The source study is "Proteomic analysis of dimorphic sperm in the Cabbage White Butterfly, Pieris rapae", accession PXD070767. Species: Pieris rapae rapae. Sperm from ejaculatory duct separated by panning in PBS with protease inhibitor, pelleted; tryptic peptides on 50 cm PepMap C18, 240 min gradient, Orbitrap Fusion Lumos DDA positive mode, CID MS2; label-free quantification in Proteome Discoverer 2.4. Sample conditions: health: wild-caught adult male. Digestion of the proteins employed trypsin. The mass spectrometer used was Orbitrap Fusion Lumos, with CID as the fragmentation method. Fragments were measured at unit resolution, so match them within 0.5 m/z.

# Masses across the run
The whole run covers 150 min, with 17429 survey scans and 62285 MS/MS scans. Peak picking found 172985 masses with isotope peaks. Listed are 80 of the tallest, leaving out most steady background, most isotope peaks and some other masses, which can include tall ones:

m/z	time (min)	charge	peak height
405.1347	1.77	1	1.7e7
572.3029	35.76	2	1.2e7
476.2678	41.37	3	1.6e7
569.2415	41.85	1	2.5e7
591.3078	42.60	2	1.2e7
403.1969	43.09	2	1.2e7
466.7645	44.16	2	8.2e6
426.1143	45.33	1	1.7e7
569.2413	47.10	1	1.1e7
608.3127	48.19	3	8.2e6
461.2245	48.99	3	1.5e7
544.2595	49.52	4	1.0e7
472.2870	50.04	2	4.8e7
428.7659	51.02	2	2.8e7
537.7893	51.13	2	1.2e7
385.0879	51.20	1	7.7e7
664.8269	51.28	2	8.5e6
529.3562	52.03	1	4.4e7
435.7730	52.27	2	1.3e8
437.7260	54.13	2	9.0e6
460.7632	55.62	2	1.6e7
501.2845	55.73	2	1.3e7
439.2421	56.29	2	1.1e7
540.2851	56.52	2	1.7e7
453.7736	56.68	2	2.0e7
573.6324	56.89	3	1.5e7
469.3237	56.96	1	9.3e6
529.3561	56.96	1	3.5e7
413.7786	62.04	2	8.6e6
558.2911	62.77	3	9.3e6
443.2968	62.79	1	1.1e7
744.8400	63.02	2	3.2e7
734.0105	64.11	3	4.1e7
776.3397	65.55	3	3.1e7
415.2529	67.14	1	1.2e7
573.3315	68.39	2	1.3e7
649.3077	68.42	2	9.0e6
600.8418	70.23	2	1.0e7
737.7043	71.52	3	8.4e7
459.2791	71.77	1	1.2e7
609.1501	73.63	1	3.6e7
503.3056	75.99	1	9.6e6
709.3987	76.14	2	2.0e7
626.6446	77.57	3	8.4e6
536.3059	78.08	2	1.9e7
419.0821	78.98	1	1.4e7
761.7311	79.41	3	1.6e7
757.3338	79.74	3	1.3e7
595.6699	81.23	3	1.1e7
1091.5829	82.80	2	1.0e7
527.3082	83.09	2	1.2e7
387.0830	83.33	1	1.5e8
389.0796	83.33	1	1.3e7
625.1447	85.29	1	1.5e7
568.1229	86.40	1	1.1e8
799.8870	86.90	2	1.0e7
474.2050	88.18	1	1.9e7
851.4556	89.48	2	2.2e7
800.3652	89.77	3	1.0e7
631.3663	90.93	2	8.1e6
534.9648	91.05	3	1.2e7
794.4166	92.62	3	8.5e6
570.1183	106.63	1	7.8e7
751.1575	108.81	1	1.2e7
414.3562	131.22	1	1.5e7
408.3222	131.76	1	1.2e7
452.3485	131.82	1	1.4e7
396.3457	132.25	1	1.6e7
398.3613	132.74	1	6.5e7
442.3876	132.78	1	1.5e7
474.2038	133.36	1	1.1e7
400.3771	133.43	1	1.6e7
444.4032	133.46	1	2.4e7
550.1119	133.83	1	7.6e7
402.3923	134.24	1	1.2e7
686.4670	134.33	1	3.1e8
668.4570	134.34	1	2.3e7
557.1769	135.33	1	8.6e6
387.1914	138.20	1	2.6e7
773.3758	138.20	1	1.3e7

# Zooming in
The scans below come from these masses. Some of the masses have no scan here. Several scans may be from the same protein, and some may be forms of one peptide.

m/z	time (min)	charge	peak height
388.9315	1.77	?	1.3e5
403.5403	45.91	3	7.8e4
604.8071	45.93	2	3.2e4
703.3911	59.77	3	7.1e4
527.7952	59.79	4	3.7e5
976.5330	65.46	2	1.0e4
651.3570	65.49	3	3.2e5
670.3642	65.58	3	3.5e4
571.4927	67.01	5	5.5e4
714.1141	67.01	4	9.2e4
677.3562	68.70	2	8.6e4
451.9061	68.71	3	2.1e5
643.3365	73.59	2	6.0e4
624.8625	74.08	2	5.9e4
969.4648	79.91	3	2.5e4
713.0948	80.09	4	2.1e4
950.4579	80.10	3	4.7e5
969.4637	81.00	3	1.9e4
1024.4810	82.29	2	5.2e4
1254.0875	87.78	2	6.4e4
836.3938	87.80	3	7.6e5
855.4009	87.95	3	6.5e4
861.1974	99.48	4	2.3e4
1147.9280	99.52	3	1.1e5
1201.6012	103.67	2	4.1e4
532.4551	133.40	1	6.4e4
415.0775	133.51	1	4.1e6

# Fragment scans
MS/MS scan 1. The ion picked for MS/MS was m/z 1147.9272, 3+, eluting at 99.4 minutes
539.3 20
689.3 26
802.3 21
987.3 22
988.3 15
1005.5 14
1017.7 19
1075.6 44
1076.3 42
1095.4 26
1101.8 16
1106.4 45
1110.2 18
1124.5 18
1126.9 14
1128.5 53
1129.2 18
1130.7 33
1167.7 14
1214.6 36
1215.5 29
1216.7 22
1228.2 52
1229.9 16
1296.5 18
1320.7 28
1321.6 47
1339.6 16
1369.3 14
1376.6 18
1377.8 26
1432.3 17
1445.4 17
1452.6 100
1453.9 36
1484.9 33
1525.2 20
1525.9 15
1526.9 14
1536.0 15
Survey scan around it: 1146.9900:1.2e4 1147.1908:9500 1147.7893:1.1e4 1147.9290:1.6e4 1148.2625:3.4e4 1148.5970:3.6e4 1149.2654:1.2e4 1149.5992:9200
Ion assignments: y28++ (1452.6), b25++ (1228.2), y11+ (1214.6), b30++ (1484.9), y11+ 13C (1215.5), b27++ (1320.7), y6+ (689.3), y9+ (987.3), y7+ (802.3), b31-H2O++ (1525.2), b6+ (539.3), y22-H2O++ (1129.2), y9+ 13C (988.3), b12+ (1167.7)
Proposed peptide: TVPAAVPGITFLSGGQSEEEASVNLNAINTVDLK (possible)
Source protein: Fructose-bisphosphate aldolase (PIBRA_LOCUS9993, A0A9P0TLL9, Pieris brassicae), if the peptide is right

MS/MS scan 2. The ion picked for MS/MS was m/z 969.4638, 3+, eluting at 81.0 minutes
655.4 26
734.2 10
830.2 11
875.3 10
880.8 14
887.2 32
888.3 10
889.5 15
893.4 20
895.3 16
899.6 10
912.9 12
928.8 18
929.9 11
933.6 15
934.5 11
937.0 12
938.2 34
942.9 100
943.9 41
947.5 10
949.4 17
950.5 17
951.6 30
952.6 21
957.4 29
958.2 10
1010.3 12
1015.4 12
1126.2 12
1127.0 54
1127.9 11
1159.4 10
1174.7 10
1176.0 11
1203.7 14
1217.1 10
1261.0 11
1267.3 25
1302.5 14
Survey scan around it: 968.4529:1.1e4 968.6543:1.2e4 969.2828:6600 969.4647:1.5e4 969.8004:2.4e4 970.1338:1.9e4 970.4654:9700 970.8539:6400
Ion assignments: y20++ (1127.0), y8+ or b16-H2O++ (887.2), b6+ (655.4), b23++ (1267.3), b24++ (1302.5), b18++ (1010.3), y9+ (1015.4), y7+ (830.2), y21++ (1176.0)
Proposed peptide: (cam)-VDKGVVPLFGSEDEC(cam)TTQGLDDLAQR (unlikely)
Source protein: Fructose-bisphosphate aldolase (PIBRA_LOCUS9993, A0A9P0TLL9, Pieris brassicae), if the peptide is right

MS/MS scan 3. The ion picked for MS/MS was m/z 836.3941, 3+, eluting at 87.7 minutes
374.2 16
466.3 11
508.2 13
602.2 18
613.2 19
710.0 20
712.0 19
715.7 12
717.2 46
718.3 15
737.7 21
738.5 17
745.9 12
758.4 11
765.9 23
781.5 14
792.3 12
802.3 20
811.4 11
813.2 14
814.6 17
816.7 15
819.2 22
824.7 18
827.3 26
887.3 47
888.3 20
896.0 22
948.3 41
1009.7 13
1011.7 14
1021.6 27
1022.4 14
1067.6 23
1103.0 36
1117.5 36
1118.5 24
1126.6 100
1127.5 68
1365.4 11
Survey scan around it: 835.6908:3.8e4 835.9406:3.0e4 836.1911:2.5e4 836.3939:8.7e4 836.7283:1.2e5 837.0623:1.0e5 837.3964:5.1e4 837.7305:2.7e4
Ion assignments: y20++ (1126.6), y8+ (887.3), y6+ (717.2), y17++ (948.3), y20-H2O++ (1117.5), b21++ (1103.0), y18++ (1021.6), b20++ (1067.6), b17++ (896.0), b14-H2O++ (737.7), y8+ 13C (888.3), b6+ (613.2), y5+ (602.2), y3+ (374.2), y6+ 13C (718.3), y9++ (508.2), b5+ (466.3), y14++ (811.4)
Proposed peptide: GVVPLFGSEDEC(cam)TTQGLDDLAQR (probable)
Source protein: Fructose-bisphosphate aldolase (PIBRA_LOCUS9993, A0A9P0TLL9, Pieris brassicae)

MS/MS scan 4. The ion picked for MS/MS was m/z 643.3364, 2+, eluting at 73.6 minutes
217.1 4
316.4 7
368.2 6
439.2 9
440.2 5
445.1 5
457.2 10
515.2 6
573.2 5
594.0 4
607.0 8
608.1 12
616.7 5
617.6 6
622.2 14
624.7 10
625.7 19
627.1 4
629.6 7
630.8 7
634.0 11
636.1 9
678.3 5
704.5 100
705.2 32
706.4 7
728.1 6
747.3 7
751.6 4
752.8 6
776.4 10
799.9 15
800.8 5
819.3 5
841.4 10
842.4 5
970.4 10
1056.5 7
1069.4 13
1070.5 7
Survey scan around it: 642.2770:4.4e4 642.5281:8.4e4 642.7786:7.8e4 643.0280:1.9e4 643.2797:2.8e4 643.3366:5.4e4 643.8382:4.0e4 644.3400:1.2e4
Ion assignments: y9+ (1069.4), b5+ (608.1), prec-H2O++ (634.0), y7+ (841.4), y8+ (970.4), y9+ 13C (1070.5), y5+ (515.2), b4+ (445.1), y6+ (678.3), b2+ (217.1)
Proposed peptide: SEVEYYALLAK (confident)
Source protein: Large ribosomal subunit protein eL30 (PIBRA_LOCUS7426, A0A9P0TLP9, Pieris brassicae)

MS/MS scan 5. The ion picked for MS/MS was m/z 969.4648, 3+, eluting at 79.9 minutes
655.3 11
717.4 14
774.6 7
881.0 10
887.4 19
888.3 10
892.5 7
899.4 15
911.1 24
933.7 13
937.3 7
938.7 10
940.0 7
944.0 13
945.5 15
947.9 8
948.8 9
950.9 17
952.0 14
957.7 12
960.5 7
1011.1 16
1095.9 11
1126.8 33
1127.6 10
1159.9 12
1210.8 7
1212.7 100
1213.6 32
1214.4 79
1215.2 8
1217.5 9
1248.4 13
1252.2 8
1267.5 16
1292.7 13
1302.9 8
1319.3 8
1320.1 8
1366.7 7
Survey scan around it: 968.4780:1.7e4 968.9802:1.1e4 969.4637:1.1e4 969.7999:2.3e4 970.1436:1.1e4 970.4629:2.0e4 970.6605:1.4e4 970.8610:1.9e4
Ion assignments: y20++ (1126.8), y8+ (887.4), b12-H2O+ or b23++ (1267.5), y6+ (717.4), b6+ (655.3), b20++ (1095.9), y8+ 13C (888.3), y11+ (1217.5), b24++ (1302.9), y17++ (947.9), b17-H2O++ (937.3), b22++ (1210.8)
Proposed peptide: (cam)-VDKGVVPLFGSEDEC(cam)TTQGLDDLAQR (unlikely)
Source protein: Fructose-bisphosphate aldolase (PIBRA_LOCUS9993, A0A9P0TLL9, Pieris brassicae), if the peptide is right

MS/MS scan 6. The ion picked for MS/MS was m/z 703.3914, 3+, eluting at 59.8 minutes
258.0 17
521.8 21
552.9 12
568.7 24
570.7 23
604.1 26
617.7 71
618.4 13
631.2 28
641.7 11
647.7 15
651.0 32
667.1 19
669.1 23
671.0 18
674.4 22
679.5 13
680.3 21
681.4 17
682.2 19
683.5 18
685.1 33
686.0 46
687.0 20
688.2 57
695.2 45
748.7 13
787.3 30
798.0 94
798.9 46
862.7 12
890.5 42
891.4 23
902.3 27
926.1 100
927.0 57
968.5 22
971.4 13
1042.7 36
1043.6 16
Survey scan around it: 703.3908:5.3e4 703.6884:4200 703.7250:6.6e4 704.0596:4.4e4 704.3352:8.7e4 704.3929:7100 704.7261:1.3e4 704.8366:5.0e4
Ion assignments: y17++ (926.1), y14++ (798.0), y17+++ (617.7), y16++ (890.5), y9+ (1042.7), y12++ (685.1), y9++ (521.8), b2+ or b5++ (258.0), y9+ 13C (1043.6), y8+ (971.4)
Proposed peptide: AWAGKPENLVAGQQELLKR (probable)
Source protein: Fructose-bisphosphate aldolase (PIBRA_LOCUS9993, A0A9P0TLL9, Pieris brassicae)

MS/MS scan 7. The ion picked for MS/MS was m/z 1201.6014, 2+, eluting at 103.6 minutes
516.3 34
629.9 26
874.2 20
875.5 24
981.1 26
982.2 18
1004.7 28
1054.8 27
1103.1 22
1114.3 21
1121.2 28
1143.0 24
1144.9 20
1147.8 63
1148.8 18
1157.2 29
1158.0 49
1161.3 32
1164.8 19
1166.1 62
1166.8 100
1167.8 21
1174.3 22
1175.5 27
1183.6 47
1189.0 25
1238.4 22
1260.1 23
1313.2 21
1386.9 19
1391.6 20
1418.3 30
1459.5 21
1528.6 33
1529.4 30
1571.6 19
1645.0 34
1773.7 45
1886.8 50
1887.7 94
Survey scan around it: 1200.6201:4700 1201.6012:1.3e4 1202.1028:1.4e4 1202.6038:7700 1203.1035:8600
Ion assignments: b18+ (1886.8), b17+ (1773.7), y5+ (516.3), y15+ (1528.6), y15+ 13C (1529.4), b8+ (874.2), b15+ (1571.6)
Proposed peptide: VC(cam)TLAITDPGDSDIITTLPEATV (possible)
Source protein: Large ribosomal subunit protein eL30 (PIBRA_LOCUS7426, A0A9P0TLP9, Pieris brassicae), if the peptide is right

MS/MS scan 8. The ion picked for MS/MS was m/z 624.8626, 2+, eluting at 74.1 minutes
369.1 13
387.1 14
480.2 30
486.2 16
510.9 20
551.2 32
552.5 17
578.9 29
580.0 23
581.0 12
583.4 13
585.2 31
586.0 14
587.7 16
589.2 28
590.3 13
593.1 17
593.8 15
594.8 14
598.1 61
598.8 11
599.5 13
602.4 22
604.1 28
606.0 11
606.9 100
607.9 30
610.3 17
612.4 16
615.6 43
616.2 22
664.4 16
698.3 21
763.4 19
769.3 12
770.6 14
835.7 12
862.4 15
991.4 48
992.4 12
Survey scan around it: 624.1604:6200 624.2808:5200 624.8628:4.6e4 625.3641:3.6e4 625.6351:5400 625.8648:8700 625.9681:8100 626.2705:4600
Ion assignments: y9+ (991.4), prec-H2O++ (615.6), y5+ (551.2), b5+ (585.2), y4+ (480.2), b6+ (698.3), y7+ (763.4), y6+ (664.4), b4+ (486.2), y8+ (862.4), b3+ (387.1), b5+ 13C (586.0), b3-H2O+ (369.1), y9+ 13C (992.4), b7+ (769.3)
Proposed peptide: (cam)-VTEVVLAAVYK (likely)
Source protein: Fructose-bisphosphate aldolase (PIBRA_LOCUS9993, A0A9P0TLL9, Pieris brassicae), if the peptide is right

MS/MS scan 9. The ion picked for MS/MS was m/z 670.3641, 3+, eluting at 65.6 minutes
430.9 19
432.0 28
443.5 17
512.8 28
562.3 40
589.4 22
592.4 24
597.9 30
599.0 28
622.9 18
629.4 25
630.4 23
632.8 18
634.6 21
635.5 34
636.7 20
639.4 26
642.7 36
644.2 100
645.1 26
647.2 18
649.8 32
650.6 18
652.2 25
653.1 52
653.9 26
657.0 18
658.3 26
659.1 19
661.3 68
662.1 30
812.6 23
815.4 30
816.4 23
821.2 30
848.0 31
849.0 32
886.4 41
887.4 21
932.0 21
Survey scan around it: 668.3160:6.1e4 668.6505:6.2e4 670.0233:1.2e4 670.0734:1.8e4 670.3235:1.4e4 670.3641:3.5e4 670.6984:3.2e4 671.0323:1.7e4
Ion assignments: y8+ (886.4), b10++ (562.3), y16++ (848.0), y7+ (815.4), b11++ or y11-H2O++ (597.9), b9++ (512.8), y15++ (812.6), b17++ or y17-H2O++ (932.0), y8+ 13C (887.4)
Proposed peptide: (cam)-AWAGKPENLVAGQQELLK (possible)
Source protein: Fructose-bisphosphate aldolase (PIBRA_LOCUS9993, A0A9P0TLL9, Pieris brassicae), if the peptide is right

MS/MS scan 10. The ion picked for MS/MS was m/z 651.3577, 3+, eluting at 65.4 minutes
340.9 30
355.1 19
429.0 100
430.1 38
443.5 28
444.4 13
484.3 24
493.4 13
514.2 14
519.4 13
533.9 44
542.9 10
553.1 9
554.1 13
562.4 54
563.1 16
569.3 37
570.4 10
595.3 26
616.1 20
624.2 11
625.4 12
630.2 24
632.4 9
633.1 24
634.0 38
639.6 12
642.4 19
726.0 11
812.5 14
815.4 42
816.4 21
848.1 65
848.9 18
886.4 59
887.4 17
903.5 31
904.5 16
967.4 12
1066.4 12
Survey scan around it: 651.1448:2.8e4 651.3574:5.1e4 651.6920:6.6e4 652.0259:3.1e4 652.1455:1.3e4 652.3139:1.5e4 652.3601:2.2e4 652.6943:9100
Against scan 6, the neutral mass is about 156.10 Da lighter. Shifted by that mass, divided by the ion's charge: that scan's y8+ to 815.4 (y7+ here), y9+ to 886.4 (y8+ here), y16++ to 812.5 (y15++ here), y17++ to 848.1 (y16++ here).
Ion assignments: y16++ (848.1), y8+ (886.4), b10++ (533.9), y7+ (815.4), b11++ (569.3), b17++ (903.5), y5+ (630.2), y7+ 13C (816.4), y8+ 13C (887.4), b5+ (514.2), y15++ (812.5), y9++ (493.4), b9+ (967.4), b10+ (1066.4), b14++ (726.0)
Proposed peptide: AWAGKPENLVAGQQELLK (confident)
Source protein: Fructose-bisphosphate aldolase (PIBRA_LOCUS9993, A0A9P0TLL9, Pieris brassicae)

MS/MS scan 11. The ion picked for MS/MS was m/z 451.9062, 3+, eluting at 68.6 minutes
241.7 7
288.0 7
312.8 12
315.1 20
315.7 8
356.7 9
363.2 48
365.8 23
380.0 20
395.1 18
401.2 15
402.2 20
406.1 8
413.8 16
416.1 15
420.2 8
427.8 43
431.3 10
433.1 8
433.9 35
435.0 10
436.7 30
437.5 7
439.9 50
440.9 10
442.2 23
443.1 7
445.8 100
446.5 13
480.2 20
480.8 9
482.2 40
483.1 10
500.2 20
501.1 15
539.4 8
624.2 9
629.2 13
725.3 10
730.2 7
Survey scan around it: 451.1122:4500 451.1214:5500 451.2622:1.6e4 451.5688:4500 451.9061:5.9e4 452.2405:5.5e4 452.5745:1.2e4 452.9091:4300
Ion assignments: prec-H2O+++ (445.8), b3+ (439.9), b6++ (363.2), b7-H2O++ (427.8), y4+ (482.2), b7++ (436.7), y6++ (365.8), b8++ (480.2), y5++ (315.1), y3+ (395.1), y5+ (629.2), b5++ (312.8), b3+ 13C (440.9), y4+ 13C (483.1), b6+ (725.3), b5+ (624.2), y4++ (241.7), y6+ (730.2)
Proposed peptide: RPWALTFSYGR (confident)
Source protein: Fructose-bisphosphate aldolase (PIBRA_LOCUS9993, A0A9P0TLL9, Pieris brassicae)

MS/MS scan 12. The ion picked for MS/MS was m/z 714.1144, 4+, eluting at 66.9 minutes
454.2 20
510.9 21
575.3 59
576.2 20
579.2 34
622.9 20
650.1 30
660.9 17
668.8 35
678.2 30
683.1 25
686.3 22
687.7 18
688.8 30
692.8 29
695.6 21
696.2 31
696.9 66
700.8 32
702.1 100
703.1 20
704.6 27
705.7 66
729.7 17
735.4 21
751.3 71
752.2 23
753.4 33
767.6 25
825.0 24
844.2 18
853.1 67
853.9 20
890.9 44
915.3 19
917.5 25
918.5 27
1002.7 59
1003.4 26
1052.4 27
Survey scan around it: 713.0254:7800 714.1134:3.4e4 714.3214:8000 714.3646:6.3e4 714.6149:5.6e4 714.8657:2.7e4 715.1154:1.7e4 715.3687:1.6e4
Ion assignments: b19+++ or b13-H2O++ (702.1), y7+ (751.3), y16++ (853.1), b18++ (1002.7), b10++ (575.3), b18+++ (668.8), y5+ (579.2), b19++ (1052.4), b14++ (767.6), y17++ (917.5), y7+ 13C (752.2), b9++ (510.9), b8++ (454.2), y12++ (660.9)
Proposed peptide: ALSDHHVFLEGTLLKPNMVTAGQSC(cam)K (probable)
Source protein: Fructose-bisphosphate aldolase (PIBRA_LOCUS9993, A0A9P0TLL9, Pieris brassicae)

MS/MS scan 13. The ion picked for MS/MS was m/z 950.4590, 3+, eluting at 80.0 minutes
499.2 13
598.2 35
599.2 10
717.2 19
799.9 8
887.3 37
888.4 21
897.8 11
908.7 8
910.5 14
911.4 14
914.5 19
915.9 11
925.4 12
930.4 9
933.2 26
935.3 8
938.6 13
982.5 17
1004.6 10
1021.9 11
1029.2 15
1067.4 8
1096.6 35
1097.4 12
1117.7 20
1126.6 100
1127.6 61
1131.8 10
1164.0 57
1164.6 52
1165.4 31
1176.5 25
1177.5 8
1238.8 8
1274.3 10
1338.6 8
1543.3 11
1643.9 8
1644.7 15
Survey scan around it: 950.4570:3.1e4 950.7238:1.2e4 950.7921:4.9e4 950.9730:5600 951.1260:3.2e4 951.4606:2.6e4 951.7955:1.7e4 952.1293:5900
Compared with scan 3, the neutral mass is about 342.19 Da heavier. Shared peaks include that scan's y6+, y8+, y18++ and y20++. Shifted by that mass, divided by the ion's charge: that scan's b17++ to 1067.4 (b20++ here), b20++ to 1238.8 (b23++ here), b21++ to 1274.3 (b24++ here).
Ion assignments: y20++ (1126.6), y8+ (887.3), b6+ (598.2), y21++ (1176.5), y8+ 13C (888.4), y6+ (717.2), y16-H2O++ (910.5), b5+ (499.2), y18++ (1021.9), b6+ 13C (599.2), b24++ (1274.3), b23++ (1238.8), b20++ (1067.4), b25++ (1338.6)
Proposed peptide: VDKGVVPLFGSEDEC(cam)TTQGLDDLAQR (probable)
Source protein: Fructose-bisphosphate aldolase (PIBRA_LOCUS9993, A0A9P0TLL9, Pieris brassicae)

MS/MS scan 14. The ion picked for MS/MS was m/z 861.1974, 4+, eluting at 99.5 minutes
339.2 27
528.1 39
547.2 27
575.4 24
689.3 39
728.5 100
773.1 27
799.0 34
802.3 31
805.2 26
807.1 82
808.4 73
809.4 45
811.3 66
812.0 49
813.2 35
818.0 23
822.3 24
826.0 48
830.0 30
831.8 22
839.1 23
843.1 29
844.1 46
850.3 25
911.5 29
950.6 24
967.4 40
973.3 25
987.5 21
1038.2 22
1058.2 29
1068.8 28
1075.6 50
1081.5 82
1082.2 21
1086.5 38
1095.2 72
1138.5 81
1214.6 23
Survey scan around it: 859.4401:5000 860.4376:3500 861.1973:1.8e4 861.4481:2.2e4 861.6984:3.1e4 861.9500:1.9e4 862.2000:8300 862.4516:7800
Ion assignments: y22++ (1138.5), y6+ (689.3), y7+ (802.3), y18++ (973.3), y5+ (575.4), y11+ (1214.6), y9+ (987.5)
Proposed peptide: TVPAAVPGITFLSGGQSEEEASVNLNAINTVDLK (possible)
Source protein: Fructose-bisphosphate aldolase (PIBRA_LOCUS9993, A0A9P0TLL9, Pieris brassicae), if the peptide is right

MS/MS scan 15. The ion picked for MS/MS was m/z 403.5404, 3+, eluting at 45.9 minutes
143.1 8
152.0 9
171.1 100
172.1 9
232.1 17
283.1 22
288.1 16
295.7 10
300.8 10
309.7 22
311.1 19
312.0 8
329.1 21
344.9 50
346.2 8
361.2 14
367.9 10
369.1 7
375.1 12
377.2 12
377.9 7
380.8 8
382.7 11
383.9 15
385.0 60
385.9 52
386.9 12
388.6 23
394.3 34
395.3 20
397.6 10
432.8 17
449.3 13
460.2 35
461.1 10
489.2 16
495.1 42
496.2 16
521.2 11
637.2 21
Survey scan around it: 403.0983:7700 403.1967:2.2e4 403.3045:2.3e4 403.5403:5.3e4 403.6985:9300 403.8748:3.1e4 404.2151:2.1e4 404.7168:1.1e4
Ion assignments: y6++ (344.9), y4+ (460.2), b5++ (309.7), y2+ (232.1), b7++ (432.8), b8++ (489.2), b6++ (375.1), b4+ (521.2), y4+ 13C (461.1), prec-H2O+++ (397.6)
Proposed peptide: KQYTPMDIGR (confident)
Source protein: Fructose-bisphosphate aldolase (PIBRA_LOCUS9993, A0A9P0TLL9, Pieris brassicae)

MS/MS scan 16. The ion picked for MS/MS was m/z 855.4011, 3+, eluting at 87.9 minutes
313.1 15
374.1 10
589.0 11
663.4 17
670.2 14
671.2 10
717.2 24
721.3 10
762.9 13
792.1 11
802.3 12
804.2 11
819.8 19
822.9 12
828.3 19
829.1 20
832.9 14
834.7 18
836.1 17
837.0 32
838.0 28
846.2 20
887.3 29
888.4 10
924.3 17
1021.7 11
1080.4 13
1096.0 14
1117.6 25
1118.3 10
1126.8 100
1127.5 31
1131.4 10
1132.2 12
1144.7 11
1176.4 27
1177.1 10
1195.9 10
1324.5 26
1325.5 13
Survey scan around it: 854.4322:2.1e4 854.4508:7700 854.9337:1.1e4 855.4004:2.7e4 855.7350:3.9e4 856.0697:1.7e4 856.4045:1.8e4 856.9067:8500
Ion assignments: y20++ (1126.8), y8+ (887.3), y21++ (1176.4), y20-H2O++ (1117.6), y6+ (717.2), b17++ (924.3), b3+ (313.1), b20++ (1096.0), b6+ (670.2), y14-H2O++ (802.3), y18++ (1021.7), y8+ 13C (888.4), b22++ (1195.9), y3+ (374.1), b21++ (1131.4)
Proposed peptide: (cam)-GVVPLFGSEDEC(cam)TTQGLDDLAQR (unlikely)
Source protein: Fructose-bisphosphate aldolase (PIBRA_LOCUS9993, A0A9P0TLL9, Pieris brassicae), if the peptide is right

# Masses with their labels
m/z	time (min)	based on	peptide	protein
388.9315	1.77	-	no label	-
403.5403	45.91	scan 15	KQYTPMDIGR	Fructose-bisphosphate aldolase (A0A9P0TLL9)
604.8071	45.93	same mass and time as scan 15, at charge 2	KQYTPMDIGR	Fructose-bisphosphate aldolase (A0A9P0TLL9)
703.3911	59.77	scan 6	AWAGKPENLVAGQQELLKR	Fructose-bisphosphate aldolase (A0A9P0TLL9)
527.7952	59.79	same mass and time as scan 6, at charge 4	AWAGKPENLVAGQQELLKR	Fructose-bisphosphate aldolase (A0A9P0TLL9)
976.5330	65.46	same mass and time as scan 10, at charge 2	AWAGKPENLVAGQQELLK	Fructose-bisphosphate aldolase (A0A9P0TLL9)
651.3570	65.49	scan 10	AWAGKPENLVAGQQELLK	Fructose-bisphosphate aldolase (A0A9P0TLL9)
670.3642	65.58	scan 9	(cam)-AWAGKPENLVAGQQELLK (only a guess)	Fructose-bisphosphate aldolase (A0A9P0TLL9), if the peptide is right
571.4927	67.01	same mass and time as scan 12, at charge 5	ALSDHHVFLEGTLLKPNMVTAGQSC(cam)K	Fructose-bisphosphate aldolase (A0A9P0TLL9)
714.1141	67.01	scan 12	ALSDHHVFLEGTLLKPNMVTAGQSC(cam)K	Fructose-bisphosphate aldolase (A0A9P0TLL9)
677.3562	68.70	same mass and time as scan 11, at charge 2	RPWALTFSYGR	Fructose-bisphosphate aldolase (A0A9P0TLL9)
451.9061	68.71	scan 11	RPWALTFSYGR	Fructose-bisphosphate aldolase (A0A9P0TLL9)
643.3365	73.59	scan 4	SEVEYYALLAK	Large ribosomal subunit protein eL30 (A0A9P0TLP9)
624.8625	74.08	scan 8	(cam)-VTEVVLAAVYK (uncertain)	Fructose-bisphosphate aldolase (A0A9P0TLL9), if the peptide is right
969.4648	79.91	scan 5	(cam)-VDKGVVPLFGSEDEC(cam)TTQGLDDLAQR (only a guess)	Fructose-bisphosphate aldolase (A0A9P0TLL9), if the peptide is right
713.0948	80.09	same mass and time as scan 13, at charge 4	VDKGVVPLFGSEDEC(cam)TTQGLDDLAQR	Fructose-bisphosphate aldolase (A0A9P0TLL9)
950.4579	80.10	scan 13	VDKGVVPLFGSEDEC(cam)TTQGLDDLAQR	Fructose-bisphosphate aldolase (A0A9P0TLL9)
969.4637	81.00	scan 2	(cam)-VDKGVVPLFGSEDEC(cam)TTQGLDDLAQR (only a guess)	Fructose-bisphosphate aldolase (A0A9P0TLL9), if the peptide is right
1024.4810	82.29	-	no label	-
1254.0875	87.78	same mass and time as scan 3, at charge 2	GVVPLFGSEDEC(cam)TTQGLDDLAQR	Fructose-bisphosphate aldolase (A0A9P0TLL9)
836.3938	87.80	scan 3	GVVPLFGSEDEC(cam)TTQGLDDLAQR	Fructose-bisphosphate aldolase (A0A9P0TLL9)
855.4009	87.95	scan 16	(cam)-GVVPLFGSEDEC(cam)TTQGLDDLAQR (only a guess)	Fructose-bisphosphate aldolase (A0A9P0TLL9), if the peptide is right
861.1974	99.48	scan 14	TVPAAVPGITFLSGGQSEEEASVNLNAINTVDLK (uncertain)	Fructose-bisphosphate aldolase (A0A9P0TLL9), if the peptide is right
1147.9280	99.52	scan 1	TVPAAVPGITFLSGGQSEEEASVNLNAINTVDLK (uncertain)	Fructose-bisphosphate aldolase (A0A9P0TLL9), if the peptide is right
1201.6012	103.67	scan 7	VC(cam)TLAITDPGDSDIITTLPEATV (uncertain)	Large ribosomal subunit protein eL30 (A0A9P0TLP9), if the peptide is right
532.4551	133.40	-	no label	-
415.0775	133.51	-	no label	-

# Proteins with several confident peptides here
- Scans 3, 6, 10, 11, 12, 13 and 15: 7 peptides of Fructose-bisphosphate aldolase (PIBRA_LOCUS9993, A0A9P0TLL9, Pieris brassicae). These scans cover residues 130-155, 237-272, 315-325 and 334-352 of its 385 residues. Scans 1, 2, 5, 8, 9, 14 and 16 may belong here too.